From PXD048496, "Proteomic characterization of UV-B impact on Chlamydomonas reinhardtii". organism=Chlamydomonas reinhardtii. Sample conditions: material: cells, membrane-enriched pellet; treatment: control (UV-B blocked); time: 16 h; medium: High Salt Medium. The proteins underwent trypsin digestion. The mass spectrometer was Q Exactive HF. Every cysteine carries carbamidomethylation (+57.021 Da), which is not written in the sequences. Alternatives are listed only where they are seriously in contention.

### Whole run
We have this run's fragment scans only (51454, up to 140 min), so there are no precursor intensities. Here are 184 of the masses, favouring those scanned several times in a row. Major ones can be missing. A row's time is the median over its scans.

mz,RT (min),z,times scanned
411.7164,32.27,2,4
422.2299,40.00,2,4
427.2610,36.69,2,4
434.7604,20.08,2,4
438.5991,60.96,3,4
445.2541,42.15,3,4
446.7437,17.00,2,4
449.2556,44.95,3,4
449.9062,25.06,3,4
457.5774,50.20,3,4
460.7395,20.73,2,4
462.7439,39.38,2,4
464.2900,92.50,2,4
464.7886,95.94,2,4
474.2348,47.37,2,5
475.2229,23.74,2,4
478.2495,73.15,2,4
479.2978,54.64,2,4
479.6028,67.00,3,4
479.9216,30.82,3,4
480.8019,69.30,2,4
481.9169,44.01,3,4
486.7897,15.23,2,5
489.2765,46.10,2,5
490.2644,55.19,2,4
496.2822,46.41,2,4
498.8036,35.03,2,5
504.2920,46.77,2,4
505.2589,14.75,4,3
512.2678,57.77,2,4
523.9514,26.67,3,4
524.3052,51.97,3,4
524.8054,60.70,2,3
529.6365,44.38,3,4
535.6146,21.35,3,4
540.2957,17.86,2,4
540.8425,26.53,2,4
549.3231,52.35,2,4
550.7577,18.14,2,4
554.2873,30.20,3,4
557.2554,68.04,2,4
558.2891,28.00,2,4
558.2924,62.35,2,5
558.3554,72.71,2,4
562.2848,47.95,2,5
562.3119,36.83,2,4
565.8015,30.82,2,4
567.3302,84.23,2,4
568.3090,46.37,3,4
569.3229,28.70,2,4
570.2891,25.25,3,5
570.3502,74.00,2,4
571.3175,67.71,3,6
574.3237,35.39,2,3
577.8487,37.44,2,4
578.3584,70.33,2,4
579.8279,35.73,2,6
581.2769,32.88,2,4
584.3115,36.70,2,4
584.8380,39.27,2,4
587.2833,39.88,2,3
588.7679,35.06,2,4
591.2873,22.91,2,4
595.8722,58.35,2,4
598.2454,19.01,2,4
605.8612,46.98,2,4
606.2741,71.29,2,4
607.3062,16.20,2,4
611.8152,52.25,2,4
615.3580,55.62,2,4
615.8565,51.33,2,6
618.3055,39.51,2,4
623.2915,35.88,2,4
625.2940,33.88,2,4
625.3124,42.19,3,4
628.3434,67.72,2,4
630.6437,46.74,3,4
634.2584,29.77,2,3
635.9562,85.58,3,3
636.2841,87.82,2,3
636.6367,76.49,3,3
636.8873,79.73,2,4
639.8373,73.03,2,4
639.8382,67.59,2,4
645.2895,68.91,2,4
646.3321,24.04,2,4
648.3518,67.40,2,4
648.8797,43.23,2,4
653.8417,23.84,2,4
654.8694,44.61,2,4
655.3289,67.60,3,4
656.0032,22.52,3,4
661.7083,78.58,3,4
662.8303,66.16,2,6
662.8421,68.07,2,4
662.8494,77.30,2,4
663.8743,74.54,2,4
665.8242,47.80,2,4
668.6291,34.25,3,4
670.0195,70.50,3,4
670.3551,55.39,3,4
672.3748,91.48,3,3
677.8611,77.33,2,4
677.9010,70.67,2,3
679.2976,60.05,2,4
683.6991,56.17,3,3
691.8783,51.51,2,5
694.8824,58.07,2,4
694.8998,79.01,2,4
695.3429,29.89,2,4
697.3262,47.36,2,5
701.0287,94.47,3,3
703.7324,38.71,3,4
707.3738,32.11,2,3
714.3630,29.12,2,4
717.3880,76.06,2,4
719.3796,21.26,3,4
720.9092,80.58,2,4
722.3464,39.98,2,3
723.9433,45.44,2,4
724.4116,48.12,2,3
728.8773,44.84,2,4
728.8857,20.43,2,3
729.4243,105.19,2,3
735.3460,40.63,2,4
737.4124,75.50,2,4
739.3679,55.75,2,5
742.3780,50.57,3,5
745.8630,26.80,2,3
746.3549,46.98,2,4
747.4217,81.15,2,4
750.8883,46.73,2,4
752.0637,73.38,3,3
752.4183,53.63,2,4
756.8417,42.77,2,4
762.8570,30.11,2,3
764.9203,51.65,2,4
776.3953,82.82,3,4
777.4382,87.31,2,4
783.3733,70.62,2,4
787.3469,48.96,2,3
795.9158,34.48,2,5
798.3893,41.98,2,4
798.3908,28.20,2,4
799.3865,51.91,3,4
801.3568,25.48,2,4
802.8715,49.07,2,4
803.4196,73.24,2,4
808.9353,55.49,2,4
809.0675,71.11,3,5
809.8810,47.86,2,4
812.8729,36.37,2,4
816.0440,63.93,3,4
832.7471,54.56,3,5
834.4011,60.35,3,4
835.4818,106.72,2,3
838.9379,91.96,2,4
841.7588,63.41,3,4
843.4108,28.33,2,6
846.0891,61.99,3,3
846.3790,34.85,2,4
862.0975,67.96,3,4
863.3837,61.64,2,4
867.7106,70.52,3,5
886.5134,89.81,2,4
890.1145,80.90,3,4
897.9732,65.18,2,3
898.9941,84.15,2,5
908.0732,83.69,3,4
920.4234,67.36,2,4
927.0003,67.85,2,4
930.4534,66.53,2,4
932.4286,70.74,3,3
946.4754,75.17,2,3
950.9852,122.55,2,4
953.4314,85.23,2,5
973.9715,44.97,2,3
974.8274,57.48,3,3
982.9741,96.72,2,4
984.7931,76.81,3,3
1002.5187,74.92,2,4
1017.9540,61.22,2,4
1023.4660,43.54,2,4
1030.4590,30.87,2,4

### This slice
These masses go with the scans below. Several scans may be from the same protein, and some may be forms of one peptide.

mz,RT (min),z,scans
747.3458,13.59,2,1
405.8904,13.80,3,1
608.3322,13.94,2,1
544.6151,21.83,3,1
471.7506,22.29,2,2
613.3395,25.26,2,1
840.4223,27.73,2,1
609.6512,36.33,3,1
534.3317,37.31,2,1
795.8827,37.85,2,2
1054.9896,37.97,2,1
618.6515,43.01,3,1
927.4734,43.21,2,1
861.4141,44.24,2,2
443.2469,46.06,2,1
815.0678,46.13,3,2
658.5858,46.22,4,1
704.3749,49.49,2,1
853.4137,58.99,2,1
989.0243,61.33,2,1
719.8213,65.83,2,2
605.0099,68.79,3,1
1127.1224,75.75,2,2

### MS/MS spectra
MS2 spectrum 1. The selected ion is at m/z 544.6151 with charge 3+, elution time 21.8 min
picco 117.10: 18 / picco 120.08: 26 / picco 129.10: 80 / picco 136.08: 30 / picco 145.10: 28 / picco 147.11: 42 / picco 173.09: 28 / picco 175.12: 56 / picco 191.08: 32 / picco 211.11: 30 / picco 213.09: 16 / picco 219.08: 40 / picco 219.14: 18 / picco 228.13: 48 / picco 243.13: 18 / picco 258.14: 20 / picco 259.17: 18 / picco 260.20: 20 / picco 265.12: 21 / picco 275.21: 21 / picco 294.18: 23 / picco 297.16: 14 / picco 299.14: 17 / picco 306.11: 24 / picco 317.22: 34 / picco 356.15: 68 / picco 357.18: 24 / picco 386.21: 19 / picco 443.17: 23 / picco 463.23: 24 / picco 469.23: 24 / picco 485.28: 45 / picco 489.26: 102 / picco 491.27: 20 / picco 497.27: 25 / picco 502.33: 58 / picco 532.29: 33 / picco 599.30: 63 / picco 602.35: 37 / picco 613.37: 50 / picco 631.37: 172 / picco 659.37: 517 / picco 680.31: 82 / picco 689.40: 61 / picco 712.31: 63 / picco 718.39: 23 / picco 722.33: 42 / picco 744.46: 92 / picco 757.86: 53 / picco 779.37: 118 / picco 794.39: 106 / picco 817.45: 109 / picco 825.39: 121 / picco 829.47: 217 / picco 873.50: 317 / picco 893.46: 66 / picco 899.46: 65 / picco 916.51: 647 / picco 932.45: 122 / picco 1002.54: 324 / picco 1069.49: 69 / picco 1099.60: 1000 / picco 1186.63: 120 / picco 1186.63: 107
Fragment matches:
147.11,y1
275.21,y2
502.33,y4
631.37,y5
744.46,y6
873.50,y7
1002.54,y8
1099.60,y9
1186.63,y10
228.13,b2
129.10,y1-H2O
613.37,y5-H2O
211.11,b2-NH3
297.16,b3-H2O
306.11,int. SMS
357.18,int. IEN
443.17,int. SPEE
469.23,int. PEEI
Rank 1: VQSMSPEEIENLKK
Assignment confidence: 99%
Source protein: Eukaryotic translation initiation factor 3 subunit L (CHLRE_17g697450v5, A0A2K3CNQ0)

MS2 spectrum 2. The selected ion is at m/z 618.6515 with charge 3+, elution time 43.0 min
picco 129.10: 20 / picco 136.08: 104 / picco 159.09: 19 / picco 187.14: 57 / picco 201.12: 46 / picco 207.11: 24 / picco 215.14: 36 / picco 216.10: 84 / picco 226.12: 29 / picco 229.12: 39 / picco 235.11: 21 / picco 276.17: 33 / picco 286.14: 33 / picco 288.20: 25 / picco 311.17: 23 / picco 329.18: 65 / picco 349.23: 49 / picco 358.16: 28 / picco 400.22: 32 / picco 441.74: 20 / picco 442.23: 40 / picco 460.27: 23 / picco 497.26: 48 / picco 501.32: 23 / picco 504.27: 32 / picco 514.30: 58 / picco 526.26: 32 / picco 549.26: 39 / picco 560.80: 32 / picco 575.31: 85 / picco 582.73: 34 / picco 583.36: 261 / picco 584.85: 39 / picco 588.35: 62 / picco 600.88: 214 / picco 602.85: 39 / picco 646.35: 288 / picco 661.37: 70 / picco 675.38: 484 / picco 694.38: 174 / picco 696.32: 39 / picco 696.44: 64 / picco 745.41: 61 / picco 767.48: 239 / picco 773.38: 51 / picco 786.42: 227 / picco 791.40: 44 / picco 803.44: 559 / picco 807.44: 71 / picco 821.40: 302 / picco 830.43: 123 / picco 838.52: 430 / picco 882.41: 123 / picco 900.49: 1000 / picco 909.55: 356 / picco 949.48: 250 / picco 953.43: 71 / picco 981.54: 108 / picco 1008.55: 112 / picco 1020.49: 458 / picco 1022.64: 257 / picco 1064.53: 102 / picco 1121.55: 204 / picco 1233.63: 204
Fragment matches:
288.20,y2
501.32,y4
588.35,y5
675.38,y6
803.44,y7
900.49,y8
201.12,b2
329.18,b3
791.40,b7
786.42,y7-NH3
441.74,y8-H2O 2+
442.23,y8-NH3 2+
311.17,b3-H2O
773.38,b7-H2O
136.08,imm(Y)
Rank 1: LSQLEGYYPQSSNVLR
Assignment confidence: 99%
Source protein: Eukaryotic translation initiation factor 3 subunit L (CHLRE_17g697450v5, A0A2K3CNQ0)
Probably co-isolated: TLAQCFPELR, charge 2, m/z 617.82; its peaks: b2 215.14, y4 514.30, y5 661.37, y6 821.40, y8 1020.49

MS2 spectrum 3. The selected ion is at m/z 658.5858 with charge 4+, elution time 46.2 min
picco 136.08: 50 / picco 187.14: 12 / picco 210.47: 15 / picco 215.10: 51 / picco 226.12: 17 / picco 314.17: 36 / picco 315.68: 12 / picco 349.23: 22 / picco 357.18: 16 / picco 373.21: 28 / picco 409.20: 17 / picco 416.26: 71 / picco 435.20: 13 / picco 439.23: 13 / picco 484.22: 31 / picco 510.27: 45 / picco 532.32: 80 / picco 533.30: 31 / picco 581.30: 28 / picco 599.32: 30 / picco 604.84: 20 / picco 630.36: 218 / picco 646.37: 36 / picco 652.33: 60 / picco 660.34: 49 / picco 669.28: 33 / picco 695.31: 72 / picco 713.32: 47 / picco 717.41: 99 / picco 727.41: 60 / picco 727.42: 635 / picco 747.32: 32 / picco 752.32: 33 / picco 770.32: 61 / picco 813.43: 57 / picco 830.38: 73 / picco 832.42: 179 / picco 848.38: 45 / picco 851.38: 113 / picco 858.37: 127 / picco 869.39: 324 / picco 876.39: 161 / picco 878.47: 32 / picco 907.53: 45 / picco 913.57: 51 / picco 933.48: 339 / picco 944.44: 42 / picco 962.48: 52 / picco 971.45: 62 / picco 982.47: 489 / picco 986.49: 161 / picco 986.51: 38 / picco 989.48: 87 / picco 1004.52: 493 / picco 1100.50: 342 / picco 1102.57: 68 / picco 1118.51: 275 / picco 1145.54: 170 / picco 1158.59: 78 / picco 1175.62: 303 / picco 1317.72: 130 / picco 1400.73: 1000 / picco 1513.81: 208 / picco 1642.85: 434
Fragment matches:
416.26,y3
660.34,y5
1175.62,y9
652.33,y10 2+
1400.73,y11
1513.81,y12
1642.85,y13
878.47,y14 2+
713.32,b6
876.39,b7
989.48,b8
1118.51,b9
986.51,b16 2+
962.48,y7-NH3
1158.59,y9-NH3
813.43,y13-NH3 2+
484.22,b4-H2O
695.31,b6-H2O
858.37,b7-H2O
971.45,b8-H2O
1100.50,b9-H2O
226.12,int. PQ
357.18,int. DIQ
136.08,imm(Y)
Rank 1: ESERPNYLELPQPVRYEDIQR
Assignment confidence: 90%
Source protein: Uncharacterized protein (CHLRE_10g424450v5, A8ICB0)
Probably co-isolated: AATGCHATVIYVPPPFAAK, charge 3, m/z 657.68; its peaks: y6 630.36, b7 669.28, y7 727.41, b9 869.39, b10 982.47, b11 1145.54

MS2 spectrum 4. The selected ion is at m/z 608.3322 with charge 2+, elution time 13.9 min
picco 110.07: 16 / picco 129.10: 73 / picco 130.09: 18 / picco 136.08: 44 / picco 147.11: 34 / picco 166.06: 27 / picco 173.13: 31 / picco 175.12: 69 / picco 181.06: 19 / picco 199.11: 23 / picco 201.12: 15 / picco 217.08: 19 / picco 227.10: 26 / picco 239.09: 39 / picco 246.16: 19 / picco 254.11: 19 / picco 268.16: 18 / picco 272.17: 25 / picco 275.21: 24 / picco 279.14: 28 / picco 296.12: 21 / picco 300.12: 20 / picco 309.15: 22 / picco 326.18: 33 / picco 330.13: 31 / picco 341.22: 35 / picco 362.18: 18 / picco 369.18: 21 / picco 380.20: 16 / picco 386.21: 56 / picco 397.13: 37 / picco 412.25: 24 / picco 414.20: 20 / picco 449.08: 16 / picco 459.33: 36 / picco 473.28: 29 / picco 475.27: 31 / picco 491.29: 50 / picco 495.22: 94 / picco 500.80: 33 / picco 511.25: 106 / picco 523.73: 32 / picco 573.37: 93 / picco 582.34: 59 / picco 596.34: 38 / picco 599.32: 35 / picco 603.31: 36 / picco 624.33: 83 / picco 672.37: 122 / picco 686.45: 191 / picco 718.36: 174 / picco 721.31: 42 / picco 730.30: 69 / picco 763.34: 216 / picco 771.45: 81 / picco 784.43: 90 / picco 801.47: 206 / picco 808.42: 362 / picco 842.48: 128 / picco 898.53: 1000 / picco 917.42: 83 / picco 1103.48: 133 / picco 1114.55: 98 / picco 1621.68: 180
Fragment matches:
147.11,y1
275.21,y2
459.33,y4
573.37,y5
686.45,y6
801.47,y7
898.53,y8
217.08,b2
129.10,y1-H2O
130.09,y1-NH3
491.29,y9-H2O 2+
300.12,b3-H2O
599.32,precursor-H2O 2+
412.25,int. INAL
414.20,int. DINA
511.25,int. PDINA
Rank 1: ESTPDINALKK
Assignment confidence: 99%
Source protein: Serine hydroxymethyltransferase (shmt, Q8W4V3)

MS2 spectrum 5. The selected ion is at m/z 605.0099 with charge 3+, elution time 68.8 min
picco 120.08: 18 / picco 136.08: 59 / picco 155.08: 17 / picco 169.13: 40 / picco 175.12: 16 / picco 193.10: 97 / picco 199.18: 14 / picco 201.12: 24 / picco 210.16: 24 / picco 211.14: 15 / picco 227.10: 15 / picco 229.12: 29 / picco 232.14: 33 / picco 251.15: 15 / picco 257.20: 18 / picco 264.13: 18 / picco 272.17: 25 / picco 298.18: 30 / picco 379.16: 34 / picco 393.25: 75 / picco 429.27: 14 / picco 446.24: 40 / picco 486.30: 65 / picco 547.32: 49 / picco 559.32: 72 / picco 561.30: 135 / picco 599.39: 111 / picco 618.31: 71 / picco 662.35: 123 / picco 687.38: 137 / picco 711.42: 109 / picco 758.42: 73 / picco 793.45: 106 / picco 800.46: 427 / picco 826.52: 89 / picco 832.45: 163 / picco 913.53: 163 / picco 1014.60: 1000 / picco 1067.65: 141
Fragment matches:
175.12,y1
272.17,y2
486.30,y4
599.39,y5
826.52,y7
1067.65,y9
711.42,y12 2+
229.12,b2
201.12,a2
136.08,imm(Y)
Rank 1: LDYPEKLQNLLLTPR
Assignment confidence: 99%
Source protein: Glutamate dehydrogenase (CHLRE_05g232150v5, A0A2K3DS23)

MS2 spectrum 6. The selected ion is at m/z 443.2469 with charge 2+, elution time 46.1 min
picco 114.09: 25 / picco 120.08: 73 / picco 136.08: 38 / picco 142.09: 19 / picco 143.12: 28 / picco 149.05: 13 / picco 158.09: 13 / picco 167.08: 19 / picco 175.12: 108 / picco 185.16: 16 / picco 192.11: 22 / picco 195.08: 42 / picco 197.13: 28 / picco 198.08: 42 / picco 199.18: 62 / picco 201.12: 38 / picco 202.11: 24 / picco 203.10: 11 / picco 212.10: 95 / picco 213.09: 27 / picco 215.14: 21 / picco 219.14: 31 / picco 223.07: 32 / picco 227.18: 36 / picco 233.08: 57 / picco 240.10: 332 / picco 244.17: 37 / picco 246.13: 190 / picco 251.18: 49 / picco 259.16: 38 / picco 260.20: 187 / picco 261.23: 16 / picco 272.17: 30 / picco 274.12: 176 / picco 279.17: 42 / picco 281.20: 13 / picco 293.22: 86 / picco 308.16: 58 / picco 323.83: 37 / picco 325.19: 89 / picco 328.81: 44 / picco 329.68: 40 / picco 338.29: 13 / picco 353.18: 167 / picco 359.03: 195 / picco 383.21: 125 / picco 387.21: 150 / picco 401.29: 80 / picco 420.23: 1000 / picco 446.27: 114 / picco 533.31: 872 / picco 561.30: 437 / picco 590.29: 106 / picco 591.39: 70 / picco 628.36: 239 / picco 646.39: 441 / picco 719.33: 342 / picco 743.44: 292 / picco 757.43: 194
Fragment matches:
260.20,y2
420.23,y3
533.31,y4
646.39,y5
240.10,b2
353.18,b3
757.43,y6-NH3
223.07,b2-NH3
212.10,a2
325.19,a3
199.18,int. LL-CO
227.18,int. LL
246.13,int. LC-CO
274.12,int. LC
387.21,int. LLC
Rank 1: [Gln->pyro-Glu]-QQLLCLK
Assignment confidence: 85%
Source protein: Eukaryotic translation initiation factor 3 subunit L (CHLRE_17g697450v5, A0A2K3CNQ0)

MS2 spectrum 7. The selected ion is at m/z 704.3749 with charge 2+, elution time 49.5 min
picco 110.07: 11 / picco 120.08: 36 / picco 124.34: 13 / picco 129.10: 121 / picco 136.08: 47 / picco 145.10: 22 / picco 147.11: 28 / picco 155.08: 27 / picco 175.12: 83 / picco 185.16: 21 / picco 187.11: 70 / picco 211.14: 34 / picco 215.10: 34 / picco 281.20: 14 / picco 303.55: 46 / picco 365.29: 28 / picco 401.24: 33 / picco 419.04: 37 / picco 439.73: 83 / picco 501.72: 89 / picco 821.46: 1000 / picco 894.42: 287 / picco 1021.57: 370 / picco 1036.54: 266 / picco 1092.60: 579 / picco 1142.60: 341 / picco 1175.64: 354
Fragment matches:
175.12,y1
821.46,y7
1021.57,y9
1092.60,y10
215.10,b2
1175.64,y11-H2O
187.11,a2
136.08,imm(Y)
Rank 1: DVTATVGYDVVLR
Assignment confidence: 85%
Source protein: Uncharacterized protein (CHLRE_10g424450v5, A8ICB0)

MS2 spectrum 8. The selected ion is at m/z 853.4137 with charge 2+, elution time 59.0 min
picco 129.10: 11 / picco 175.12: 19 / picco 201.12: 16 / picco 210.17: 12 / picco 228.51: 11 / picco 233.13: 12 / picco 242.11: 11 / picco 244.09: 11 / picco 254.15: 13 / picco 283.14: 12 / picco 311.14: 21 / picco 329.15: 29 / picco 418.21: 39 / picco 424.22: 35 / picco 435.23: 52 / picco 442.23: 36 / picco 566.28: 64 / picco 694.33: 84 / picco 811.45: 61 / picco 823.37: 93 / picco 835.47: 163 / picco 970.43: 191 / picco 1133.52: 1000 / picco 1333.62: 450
Fragment matches:
175.12,y1
435.23,y3
566.28,y4
694.33,y5
823.37,y6
970.43,y7
1133.52,y8
1333.62,y10
201.12,b2
418.21,y3-NH3
254.15,b3-H2O
442.23,b5-H2O
283.14,int. YF-CO
311.14,int. YF
Rank 1: ISATSIYFEQMPYR
Assignment confidence: 99%
Source protein: Serine hydroxymethyltransferase (shmt, Q8W4V3)

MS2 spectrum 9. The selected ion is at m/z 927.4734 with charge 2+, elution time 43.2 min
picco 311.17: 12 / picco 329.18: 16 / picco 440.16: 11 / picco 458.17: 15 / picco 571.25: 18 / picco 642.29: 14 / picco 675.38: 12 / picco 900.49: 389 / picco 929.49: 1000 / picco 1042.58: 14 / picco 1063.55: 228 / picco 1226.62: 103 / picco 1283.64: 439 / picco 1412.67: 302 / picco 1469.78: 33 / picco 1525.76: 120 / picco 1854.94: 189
The same neutral mass as scan 2, in a different charge state and at about the same time. Shared peaks include scan 2's b3, y6 and y8.
Fragment matches:
675.38,y6
900.49,y8
1063.55,y9
1226.62,y10
1283.64,y11
1412.67,y12
1525.76,y13
329.18,b3
311.17,b3-H2O
Rank 1: LSQLEGYYPQSSNVLR
Assignment confidence: 90%
Source protein: Eukaryotic translation initiation factor 3 subunit L (CHLRE_17g697450v5, A0A2K3CNQ0)

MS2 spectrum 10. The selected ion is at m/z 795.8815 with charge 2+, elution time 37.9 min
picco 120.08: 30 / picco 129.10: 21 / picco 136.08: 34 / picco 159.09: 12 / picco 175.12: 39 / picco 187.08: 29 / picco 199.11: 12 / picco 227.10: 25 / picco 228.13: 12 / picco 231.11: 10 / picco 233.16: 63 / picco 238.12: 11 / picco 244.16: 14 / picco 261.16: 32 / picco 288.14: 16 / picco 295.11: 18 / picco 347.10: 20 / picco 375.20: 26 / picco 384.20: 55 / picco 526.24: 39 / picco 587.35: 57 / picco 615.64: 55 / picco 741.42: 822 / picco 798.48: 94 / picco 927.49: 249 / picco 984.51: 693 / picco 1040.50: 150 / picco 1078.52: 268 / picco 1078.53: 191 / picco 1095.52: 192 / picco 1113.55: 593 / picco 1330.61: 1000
Fragment matches:
175.12,y1
375.20,y3
587.35,y5
741.42,y7
927.49,y9
984.51,y10
1113.55,y11
1330.61,y13
261.16,b2
1095.52,y11-H2O
233.16,a2
199.11,int. EP-CO
227.10,int. EP
347.10,int. GCE
120.08,imm(F)
Rank 1: LFGCEGGEPGLVAER
Assignment confidence: 99%
Source protein: Uncharacterized protein (CHLRE_13g606850v5, A0A2K3D1J1)

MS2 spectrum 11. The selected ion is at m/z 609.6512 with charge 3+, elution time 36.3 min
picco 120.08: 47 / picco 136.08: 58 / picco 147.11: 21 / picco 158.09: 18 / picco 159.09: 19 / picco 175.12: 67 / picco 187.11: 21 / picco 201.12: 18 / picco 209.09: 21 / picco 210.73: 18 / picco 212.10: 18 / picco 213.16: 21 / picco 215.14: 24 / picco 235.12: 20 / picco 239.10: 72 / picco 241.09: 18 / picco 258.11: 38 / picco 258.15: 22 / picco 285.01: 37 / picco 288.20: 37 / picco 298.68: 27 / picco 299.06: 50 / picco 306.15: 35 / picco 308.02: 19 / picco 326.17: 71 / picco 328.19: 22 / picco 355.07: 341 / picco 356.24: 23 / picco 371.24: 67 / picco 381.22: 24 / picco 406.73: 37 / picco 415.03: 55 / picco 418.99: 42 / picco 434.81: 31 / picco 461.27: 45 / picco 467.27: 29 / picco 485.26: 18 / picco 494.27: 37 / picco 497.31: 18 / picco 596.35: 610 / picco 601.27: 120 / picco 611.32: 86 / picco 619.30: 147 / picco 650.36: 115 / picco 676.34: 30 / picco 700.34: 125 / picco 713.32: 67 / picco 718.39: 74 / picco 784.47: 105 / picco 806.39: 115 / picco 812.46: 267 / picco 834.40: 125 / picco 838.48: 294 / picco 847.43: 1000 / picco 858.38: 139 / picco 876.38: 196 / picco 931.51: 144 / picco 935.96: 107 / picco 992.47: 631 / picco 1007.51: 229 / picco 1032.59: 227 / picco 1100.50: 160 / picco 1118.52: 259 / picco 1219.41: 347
Against scan 3, this peptide measures about 804.38 Da lighter. The peaks in common include scan 3's b6, b7 and b9. Shifted by that mass: scan 3's y9 to 371.24 (y3 here), y11 to 596.35 (y5 here), y13 to 838.48 (y7 here).
Fragment matches:
175.12,y1
371.24,y3
596.35,y5
298.68,y5 2+
838.48,y7
713.32,b6
876.38,b7
1118.52,b9
158.09,y1-NH3
858.38,b7-H2O
1100.50,b9-H2O
136.08,imm(Y)
Rank 1: ESERPNYLELPQPVR
Assignment confidence: 99%
Source protein: Uncharacterized protein (CHLRE_10g424450v5, A8ICB0)

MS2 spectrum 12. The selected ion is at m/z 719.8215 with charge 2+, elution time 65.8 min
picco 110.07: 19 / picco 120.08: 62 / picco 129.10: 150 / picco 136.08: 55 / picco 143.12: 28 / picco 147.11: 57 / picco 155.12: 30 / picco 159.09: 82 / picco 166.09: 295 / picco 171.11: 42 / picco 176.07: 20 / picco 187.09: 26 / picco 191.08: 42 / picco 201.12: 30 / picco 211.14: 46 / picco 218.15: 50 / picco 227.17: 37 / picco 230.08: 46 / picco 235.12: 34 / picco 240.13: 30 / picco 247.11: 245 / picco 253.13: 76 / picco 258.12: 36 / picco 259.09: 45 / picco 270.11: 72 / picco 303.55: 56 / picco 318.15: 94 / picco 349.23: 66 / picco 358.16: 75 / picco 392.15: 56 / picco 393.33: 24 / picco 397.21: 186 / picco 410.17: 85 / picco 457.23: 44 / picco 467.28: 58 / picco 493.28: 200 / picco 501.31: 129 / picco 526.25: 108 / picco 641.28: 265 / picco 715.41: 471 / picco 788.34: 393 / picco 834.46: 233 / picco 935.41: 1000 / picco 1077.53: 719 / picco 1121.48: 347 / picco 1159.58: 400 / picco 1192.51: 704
Fragment matches:
147.11,y1
397.21,y3
526.25,y4
641.28,y5
788.34,y6
935.41,y7
1121.48,y8
1192.51,y9
247.11,b2
318.15,b3
129.10,y1-H2O
258.12,int. AW
410.17,int. FFD
120.08,imm(F)
136.08,imm(Y)
159.09,imm(W)
Rank 1: VM[Oxidation]AWFFDEYSK
Assignment confidence: 99%
Source protein: Glutamate dehydrogenase (CHLRE_05g232150v5, A0A2K3DS23)

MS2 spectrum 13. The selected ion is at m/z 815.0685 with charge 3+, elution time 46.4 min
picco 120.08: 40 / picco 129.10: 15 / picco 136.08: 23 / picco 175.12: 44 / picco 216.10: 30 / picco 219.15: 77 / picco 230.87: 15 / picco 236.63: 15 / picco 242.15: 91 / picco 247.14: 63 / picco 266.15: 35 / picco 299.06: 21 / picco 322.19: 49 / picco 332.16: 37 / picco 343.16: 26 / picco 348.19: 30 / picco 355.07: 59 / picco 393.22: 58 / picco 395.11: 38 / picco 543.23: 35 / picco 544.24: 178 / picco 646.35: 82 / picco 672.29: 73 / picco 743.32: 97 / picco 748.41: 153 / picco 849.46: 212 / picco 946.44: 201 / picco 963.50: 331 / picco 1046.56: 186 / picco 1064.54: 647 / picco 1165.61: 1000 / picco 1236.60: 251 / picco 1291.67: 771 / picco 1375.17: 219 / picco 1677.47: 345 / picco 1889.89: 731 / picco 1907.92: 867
Fragment matches:
175.12,y1
322.19,y2
393.22,y3
748.41,y6
849.46,y7
963.50,y8
1064.54,y9
1907.92,y17
247.14,b2
348.19,b3
1889.89,y17-H2O
219.15,a2
216.10,int. TN
242.15,int. QL
266.15,int. PPA
332.16,int. PAY
544.24,int. PPAYD
120.08,imm(F)
136.08,imm(Y)
Rank 1: FVTSTPPAYDQATTNTNQLAFR
Assignment confidence: 99%
Source protein: Eukaryotic translation initiation factor 3 subunit L (CHLRE_17g697450v5, A0A2K3CNQ0)

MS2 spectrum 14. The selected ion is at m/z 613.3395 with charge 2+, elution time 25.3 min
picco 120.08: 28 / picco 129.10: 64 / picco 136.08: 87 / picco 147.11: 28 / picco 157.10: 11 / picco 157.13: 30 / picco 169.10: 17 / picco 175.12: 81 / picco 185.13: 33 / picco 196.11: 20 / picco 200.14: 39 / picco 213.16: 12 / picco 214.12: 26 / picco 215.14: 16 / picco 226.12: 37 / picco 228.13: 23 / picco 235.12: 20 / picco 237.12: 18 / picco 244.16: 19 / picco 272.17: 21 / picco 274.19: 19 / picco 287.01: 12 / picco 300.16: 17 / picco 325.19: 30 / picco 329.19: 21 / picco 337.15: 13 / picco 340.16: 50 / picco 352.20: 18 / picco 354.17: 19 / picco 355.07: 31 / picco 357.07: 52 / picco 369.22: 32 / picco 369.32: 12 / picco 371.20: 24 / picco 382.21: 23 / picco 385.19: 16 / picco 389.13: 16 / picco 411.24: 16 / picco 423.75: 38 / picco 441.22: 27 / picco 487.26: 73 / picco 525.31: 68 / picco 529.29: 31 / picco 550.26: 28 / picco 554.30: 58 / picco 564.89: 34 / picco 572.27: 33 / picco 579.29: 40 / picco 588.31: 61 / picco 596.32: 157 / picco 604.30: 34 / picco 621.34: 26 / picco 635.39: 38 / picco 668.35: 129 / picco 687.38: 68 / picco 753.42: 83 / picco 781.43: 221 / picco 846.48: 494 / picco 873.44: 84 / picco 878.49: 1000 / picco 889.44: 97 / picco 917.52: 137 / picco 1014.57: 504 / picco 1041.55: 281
Fragment matches:
175.12,y1
441.22,y3
554.30,y4
668.35,y5
781.43,y6
878.49,y7
1041.55,y8
185.13,b2
382.21,y6-H2O 2+
157.13,a2
200.14,int. LN-CO
228.13,int. LN
325.19,int. PLN
136.08,imm(Y)
Rank 1: AIYPLNLHER
Assignment confidence: 99%
Source protein: Eukaryotic translation initiation factor 3 subunit L (CHLRE_17g697450v5, A0A2K3CNQ0)

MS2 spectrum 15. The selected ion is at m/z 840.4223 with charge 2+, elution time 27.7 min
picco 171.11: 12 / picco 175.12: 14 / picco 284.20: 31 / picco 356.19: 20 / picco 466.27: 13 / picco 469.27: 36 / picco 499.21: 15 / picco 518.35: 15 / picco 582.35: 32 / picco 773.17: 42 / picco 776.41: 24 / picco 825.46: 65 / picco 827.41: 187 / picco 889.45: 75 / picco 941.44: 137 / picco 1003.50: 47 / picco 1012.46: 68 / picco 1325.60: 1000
Fragment matches:
175.12,y1
827.41,y7
941.44,y8
1325.60,y12
171.11,b2
284.20,b3
499.21,int. PSEAN
Rank 1: AVLAPSEANPATGYYR
Assignment confidence: 90%
Source protein: Chloroplast ribonuclease (RNB2, A3RLY2)

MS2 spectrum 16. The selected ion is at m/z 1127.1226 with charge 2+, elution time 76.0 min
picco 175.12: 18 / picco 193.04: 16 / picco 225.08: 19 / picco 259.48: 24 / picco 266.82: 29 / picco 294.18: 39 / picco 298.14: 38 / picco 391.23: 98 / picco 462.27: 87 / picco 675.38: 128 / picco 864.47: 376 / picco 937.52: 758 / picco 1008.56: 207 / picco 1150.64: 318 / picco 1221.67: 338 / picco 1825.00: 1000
Fragment matches:
175.12,y1
937.52,y11
1008.56,y12
1150.64,y14
1221.67,y15
864.47,y21 2+
1825.00,y22
298.14,b3-H2O
294.18,int. PPV
391.23,int. PPPV
462.27,int. PPPVA
Rank 1: DLSLPPPVAAAAAAAPAAAAAPAAAR
Assignment confidence: 90%
Source protein: Eukaryotic translation initiation factor 3 subunit L (CHLRE_17g697450v5, A0A2K3CNQ0)

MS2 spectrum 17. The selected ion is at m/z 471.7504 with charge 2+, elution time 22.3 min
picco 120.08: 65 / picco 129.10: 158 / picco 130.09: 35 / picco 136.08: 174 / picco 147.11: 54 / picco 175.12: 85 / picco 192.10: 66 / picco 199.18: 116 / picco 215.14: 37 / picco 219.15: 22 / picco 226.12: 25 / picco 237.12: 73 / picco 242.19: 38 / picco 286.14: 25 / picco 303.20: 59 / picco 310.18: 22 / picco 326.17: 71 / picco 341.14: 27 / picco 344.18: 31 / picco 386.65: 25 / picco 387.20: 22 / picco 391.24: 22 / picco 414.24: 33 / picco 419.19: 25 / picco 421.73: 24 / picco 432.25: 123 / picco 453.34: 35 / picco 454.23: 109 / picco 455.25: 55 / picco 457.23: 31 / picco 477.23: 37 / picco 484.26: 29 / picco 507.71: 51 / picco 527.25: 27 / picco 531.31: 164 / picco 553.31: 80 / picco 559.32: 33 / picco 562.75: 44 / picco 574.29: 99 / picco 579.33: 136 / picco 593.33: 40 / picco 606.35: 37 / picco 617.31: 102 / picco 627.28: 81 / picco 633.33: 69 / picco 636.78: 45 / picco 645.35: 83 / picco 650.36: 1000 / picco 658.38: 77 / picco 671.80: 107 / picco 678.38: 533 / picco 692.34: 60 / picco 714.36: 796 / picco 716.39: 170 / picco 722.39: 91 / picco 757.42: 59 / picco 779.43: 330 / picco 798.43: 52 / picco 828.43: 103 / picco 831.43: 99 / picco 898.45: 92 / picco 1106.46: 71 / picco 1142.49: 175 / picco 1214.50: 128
Fragment matches:
147.11,y1
303.20,y3
432.25,y4
531.31,y5
678.38,y6
779.43,y7
129.10,y1-H2O
130.09,y1-NH3
414.24,y4-H2O
237.12,a2
286.14,int. VEG
120.08,imm(F)
136.08,imm(Y)
Rank 1: YTFVEGVK
Assignment confidence: 99%
Source protein: Uncharacterized protein (CHLRE_09g397200v5, A0A2K3DD34)

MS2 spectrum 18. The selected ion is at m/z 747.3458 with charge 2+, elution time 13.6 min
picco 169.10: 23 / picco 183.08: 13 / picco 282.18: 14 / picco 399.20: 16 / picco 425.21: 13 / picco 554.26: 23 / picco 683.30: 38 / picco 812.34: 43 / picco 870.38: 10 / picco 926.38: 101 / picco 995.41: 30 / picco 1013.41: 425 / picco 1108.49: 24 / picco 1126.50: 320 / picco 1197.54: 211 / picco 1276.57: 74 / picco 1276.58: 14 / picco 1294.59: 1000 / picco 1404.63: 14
Fragment matches:
425.21,y3
554.26,y4
683.30,y5
812.34,y6
926.38,y7
1013.41,y8
1126.50,y9
1197.54,y10
1294.59,y11
995.41,y8-H2O
1108.49,y9-H2O
1276.58,y11-H2O
1404.63,y12-H2O
183.08,b2-NH3
169.10,int. PA
282.18,int. PAL
Rank 1: AQPALSNEEEYSR
Assignment confidence: 99%
Source protein: Serine hydroxymethyltransferase (shmt, Q8W4V3)

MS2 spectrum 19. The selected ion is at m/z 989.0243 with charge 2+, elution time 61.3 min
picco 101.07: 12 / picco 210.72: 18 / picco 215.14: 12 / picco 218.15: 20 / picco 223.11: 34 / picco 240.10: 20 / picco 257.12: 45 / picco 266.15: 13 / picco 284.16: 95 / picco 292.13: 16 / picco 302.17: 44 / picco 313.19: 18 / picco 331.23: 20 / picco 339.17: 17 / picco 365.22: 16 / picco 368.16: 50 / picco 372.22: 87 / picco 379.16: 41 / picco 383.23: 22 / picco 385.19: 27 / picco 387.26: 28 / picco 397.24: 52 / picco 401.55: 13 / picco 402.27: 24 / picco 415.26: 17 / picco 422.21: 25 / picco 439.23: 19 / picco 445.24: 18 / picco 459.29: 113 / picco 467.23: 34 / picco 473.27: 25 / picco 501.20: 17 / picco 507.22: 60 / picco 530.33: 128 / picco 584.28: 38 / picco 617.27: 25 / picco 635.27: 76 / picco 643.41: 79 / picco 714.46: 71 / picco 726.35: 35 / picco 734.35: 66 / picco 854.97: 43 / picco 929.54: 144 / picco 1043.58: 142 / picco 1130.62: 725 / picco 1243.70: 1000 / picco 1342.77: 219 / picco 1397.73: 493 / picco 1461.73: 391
Fragment matches:
218.15,y2
331.23,y3
402.27,y4
459.29,y5
530.33,y6
643.41,y7
714.46,y8
929.54,y10
1043.58,y11
1130.62,y12
1243.70,y13
1342.77,y14
379.16,b3
507.22,b4
635.27,b5
734.35,b6
854.97,y17-H2O 2+
617.27,b5-H2O
223.11,a2
257.12,int. QQ
292.13,int. YQ
313.19,int. QAL
385.19,int. QQQ
101.07,imm(Q)
Rank 1: SYQQQVLSNSQALAGALAK
Assignment confidence: 99%
Source protein: Serine hydroxymethyltransferase (shmt, Q8W4V3)
Probably co-isolated: LSTIVPDTLAM[Oxidation]ETLTPGAK, charge 2, m/z 987.53; its peaks: b3 302.17, y4 372.22, b4 415.26, y5 473.27

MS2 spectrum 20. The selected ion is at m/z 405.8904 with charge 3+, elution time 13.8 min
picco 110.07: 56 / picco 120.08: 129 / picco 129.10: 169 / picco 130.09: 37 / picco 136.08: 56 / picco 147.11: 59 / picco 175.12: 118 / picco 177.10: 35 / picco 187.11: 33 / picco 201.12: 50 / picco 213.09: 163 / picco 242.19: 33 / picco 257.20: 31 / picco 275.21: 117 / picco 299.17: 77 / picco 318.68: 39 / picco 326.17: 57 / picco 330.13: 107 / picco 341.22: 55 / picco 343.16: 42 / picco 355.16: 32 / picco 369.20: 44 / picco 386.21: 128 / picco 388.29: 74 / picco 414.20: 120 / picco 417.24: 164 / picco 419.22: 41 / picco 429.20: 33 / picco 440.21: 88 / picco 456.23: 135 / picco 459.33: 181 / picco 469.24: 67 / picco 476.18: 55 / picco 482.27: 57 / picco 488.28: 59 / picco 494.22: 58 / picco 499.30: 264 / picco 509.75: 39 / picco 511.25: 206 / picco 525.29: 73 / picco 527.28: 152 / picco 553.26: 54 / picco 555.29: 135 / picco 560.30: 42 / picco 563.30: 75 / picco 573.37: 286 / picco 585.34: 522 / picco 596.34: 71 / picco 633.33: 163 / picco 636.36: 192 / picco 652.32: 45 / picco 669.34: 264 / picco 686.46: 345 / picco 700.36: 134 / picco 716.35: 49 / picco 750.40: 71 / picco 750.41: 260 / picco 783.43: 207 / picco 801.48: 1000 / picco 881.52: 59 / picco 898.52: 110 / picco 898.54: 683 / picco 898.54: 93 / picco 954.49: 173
The same neutral mass as scan 4, at another charge and at about the same time. The peaks in common include scan 4's y1, y2, y4, y5, y6, y7 and y8.
Fragment matches:
147.11,y1
275.21,y2
388.29,y3
459.33,y4
573.37,y5
686.46,y6
801.48,y7
898.54,y8
129.10,y1-H2O
130.09,y1-NH3
257.20,y2-H2O
881.52,y8-NH3
299.17,int. INA
326.17,int. PDI
343.16,int. DIN
414.20,int. DINA
440.21,int. PDIN
511.25,int. PDINA
Rank 1: ESTPDINALKK
Assignment confidence: 99%
Source protein: Serine hydroxymethyltransferase (shmt, Q8W4V3)

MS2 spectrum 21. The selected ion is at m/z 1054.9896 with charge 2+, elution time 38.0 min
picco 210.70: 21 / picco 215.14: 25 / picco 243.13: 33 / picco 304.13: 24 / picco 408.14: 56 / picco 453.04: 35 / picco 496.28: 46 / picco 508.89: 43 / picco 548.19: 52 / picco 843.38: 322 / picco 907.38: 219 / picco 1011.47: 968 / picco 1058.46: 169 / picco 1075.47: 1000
Fragment matches:
907.38,y8
1075.47,y10
243.13,b2
843.38,y8-CH4SO
1011.47,y10-CH4SO
1058.46,y10-NH3
496.28,b5-H2O
215.14,a2
408.14,int. YED
Rank 1: EIIGTYEDIPAPDM[Oxidation]NTDAK
Assignment confidence: 60%
Source protein: Glutamate dehydrogenase (CHLRE_05g232150v5, A0A2K3DS23), if the peptide is right

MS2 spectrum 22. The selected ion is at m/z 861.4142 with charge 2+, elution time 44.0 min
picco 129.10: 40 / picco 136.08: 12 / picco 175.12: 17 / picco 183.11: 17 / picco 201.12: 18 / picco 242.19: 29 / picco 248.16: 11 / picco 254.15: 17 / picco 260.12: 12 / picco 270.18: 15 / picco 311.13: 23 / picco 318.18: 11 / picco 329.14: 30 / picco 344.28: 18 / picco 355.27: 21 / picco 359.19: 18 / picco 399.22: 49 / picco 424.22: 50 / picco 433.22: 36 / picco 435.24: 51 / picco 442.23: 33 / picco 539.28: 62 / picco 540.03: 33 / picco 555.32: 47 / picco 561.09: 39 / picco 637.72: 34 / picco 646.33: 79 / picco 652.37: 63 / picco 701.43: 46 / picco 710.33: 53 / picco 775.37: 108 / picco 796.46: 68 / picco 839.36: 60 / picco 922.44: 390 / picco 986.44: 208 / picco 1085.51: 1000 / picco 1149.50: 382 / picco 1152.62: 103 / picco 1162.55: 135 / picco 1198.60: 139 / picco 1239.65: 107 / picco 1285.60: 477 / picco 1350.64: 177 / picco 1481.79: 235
Compared with scan 8, the neutral mass is about 16.00 Da heavier. Shared peaks include that scan's b2, y1 and y3. Shifted by that mass: scan 8's y5 to 710.33, y7 to 986.44, y8 to 1149.50.
Fragment matches:
175.12,y1
435.24,y3
710.33,y5
986.44,y7
1149.50,y8
201.12,b2
646.33,y5-CH4SO
922.44,y7-CH4SO
1085.51,y8-CH4SO
183.11,b2-H2O
254.15,b3-H2O
442.23,b5-H2O
555.32,b6-H2O
260.12,int. SAT
136.08,imm(Y)
Rank 1: ISATSIYFEQM[Oxidation]PYR
Assignment confidence: 98%
Source protein: Serine hydroxymethyltransferase (shmt, Q8W4V3)
Probably co-isolated: LKLESSGALTALYQTK, charge 2, m/z 861.99; its peaks: b2 242.19, y2 248.16, b3 355.27, y4 539.28, y5 652.37, y11 1152.62, y12 1239.65, y14 1481.79

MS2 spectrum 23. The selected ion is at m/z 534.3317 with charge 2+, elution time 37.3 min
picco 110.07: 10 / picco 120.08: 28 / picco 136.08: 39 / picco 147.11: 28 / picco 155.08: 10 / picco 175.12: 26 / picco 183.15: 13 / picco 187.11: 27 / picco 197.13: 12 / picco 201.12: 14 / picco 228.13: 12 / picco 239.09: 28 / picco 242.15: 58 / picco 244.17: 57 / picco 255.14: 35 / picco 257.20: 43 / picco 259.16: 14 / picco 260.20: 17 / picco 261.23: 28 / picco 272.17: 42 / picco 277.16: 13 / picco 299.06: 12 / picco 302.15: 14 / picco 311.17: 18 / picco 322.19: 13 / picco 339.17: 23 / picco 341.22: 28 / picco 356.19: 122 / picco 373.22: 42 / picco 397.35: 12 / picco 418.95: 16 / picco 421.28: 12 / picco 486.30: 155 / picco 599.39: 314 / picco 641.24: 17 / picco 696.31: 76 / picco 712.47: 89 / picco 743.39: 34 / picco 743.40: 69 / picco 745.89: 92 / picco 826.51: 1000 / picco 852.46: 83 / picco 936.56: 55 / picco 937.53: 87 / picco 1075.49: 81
Against scan 5, the neutral mass is about 745.36 Da lighter. The peaks in common include scan 5's y1, y2, y4, y5 and y7.
Fragment matches:
175.12,y1
272.17,y2
373.22,y3
486.30,y4
599.39,y5
712.47,y6
826.51,y7
242.15,b2
356.19,b3
255.14,y2-NH3
936.56,y8-H2O
339.17,b3-NH3
228.13,int. NL
341.22,int. NLL
Rank 1: LQNLLLTPR
Assignment confidence: 99%
Source protein: Glutamate dehydrogenase (CHLRE_05g232150v5, A0A2K3DS23)

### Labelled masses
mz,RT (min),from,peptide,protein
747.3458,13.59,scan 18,AQPALSNEEEYSR,shmt
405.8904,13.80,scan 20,ESTPDINALKK,shmt
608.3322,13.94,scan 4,ESTPDINALKK,shmt
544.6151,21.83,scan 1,VQSMSPEEIENLKK,Eukaryotic translation initiation factor 3 subunit L (A0A2K3CNQ0)
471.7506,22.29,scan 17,YTFVEGVK,Uncharacterized protein (A0A2K3DD34)
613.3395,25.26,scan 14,AIYPLNLHER,Eukaryotic translation initiation factor 3 subunit L (A0A2K3CNQ0)
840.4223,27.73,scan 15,AVLAPSEANPATGYYR,RNB2
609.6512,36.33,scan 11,ESERPNYLELPQPVR,Uncharacterized protein (A8ICB0)
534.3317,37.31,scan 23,LQNLLLTPR,Glutamate dehydrogenase (A0A2K3DS23)
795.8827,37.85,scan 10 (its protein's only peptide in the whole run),LFGCEGGEPGLVAER,Uncharacterized protein (A0A2K3D1J1) (rests on one peptide)
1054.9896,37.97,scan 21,EIIGTYEDIPAPDM[Oxidation]NTDAK (uncertain),"Glutamate dehydrogenase (A0A2K3DS23), if the peptide is right"
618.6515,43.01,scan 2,LSQLEGYYPQSSNVLR,Eukaryotic translation initiation factor 3 subunit L (A0A2K3CNQ0)
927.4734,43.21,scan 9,LSQLEGYYPQSSNVLR,Eukaryotic translation initiation factor 3 subunit L (A0A2K3CNQ0)
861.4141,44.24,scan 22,ISATSIYFEQM[Oxidation]PYR,shmt
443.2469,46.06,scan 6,[Gln->pyro-Glu]-QQLLCLK,Eukaryotic translation initiation factor 3 subunit L (A0A2K3CNQ0)
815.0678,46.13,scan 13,FVTSTPPAYDQATTNTNQLAFR,Eukaryotic translation initiation factor 3 subunit L (A0A2K3CNQ0)
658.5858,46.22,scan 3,ESERPNYLELPQPVRYEDIQR,Uncharacterized protein (A8ICB0)
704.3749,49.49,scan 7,DVTATVGYDVVLR,Uncharacterized protein (A8ICB0)
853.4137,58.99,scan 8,ISATSIYFEQMPYR,shmt
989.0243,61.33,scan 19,SYQQQVLSNSQALAGALAK,shmt
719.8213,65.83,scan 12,VM[Oxidation]AWFFDEYSK,Glutamate dehydrogenase (A0A2K3DS23)
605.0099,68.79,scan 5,LDYPEKLQNLLLTPR,Glutamate dehydrogenase (A0A2K3DS23)
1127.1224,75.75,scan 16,DLSLPPPVAAAAAAAPAAAAAPAAAR,Eukaryotic translation initiation factor 3 subunit L (A0A2K3CNQ0)

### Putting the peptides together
- Scans 1, 2, 6, 9, 13, 14 and 16: 6 peptides of Eukaryotic translation initiation factor 3 subunit L (CHLRE_17g697450v5, A0A2K3CNQ0). These scans cover residues 142-155, 190-205, 231-240, 362-383, 430-436 and 504-529 of its 530 residues.
- Scans 3, 7 and 11: 3 peptides of Uncharacterized protein (CHLRE_10g424450v5, A8ICB0). These scans cover residues 47-67 and 276-288 of its 339 residues.
- Scans 4, 8, 18, 19, 20 and 22: 4 peptides of Serine hydroxymethyltransferase (shmt, Q8W4V3). These scans cover residues 29-41, 195-208, 361-379 and 487-497 of its 520 residues.
- Scans 5, 12 and 23: 3 peptides of Glutamate dehydrogenase (CHLRE_05g232150v5, A0A2K3DS23). These scans cover residues 55-69 and 186-196 of its 448 residues. Scan 21 may belong here too.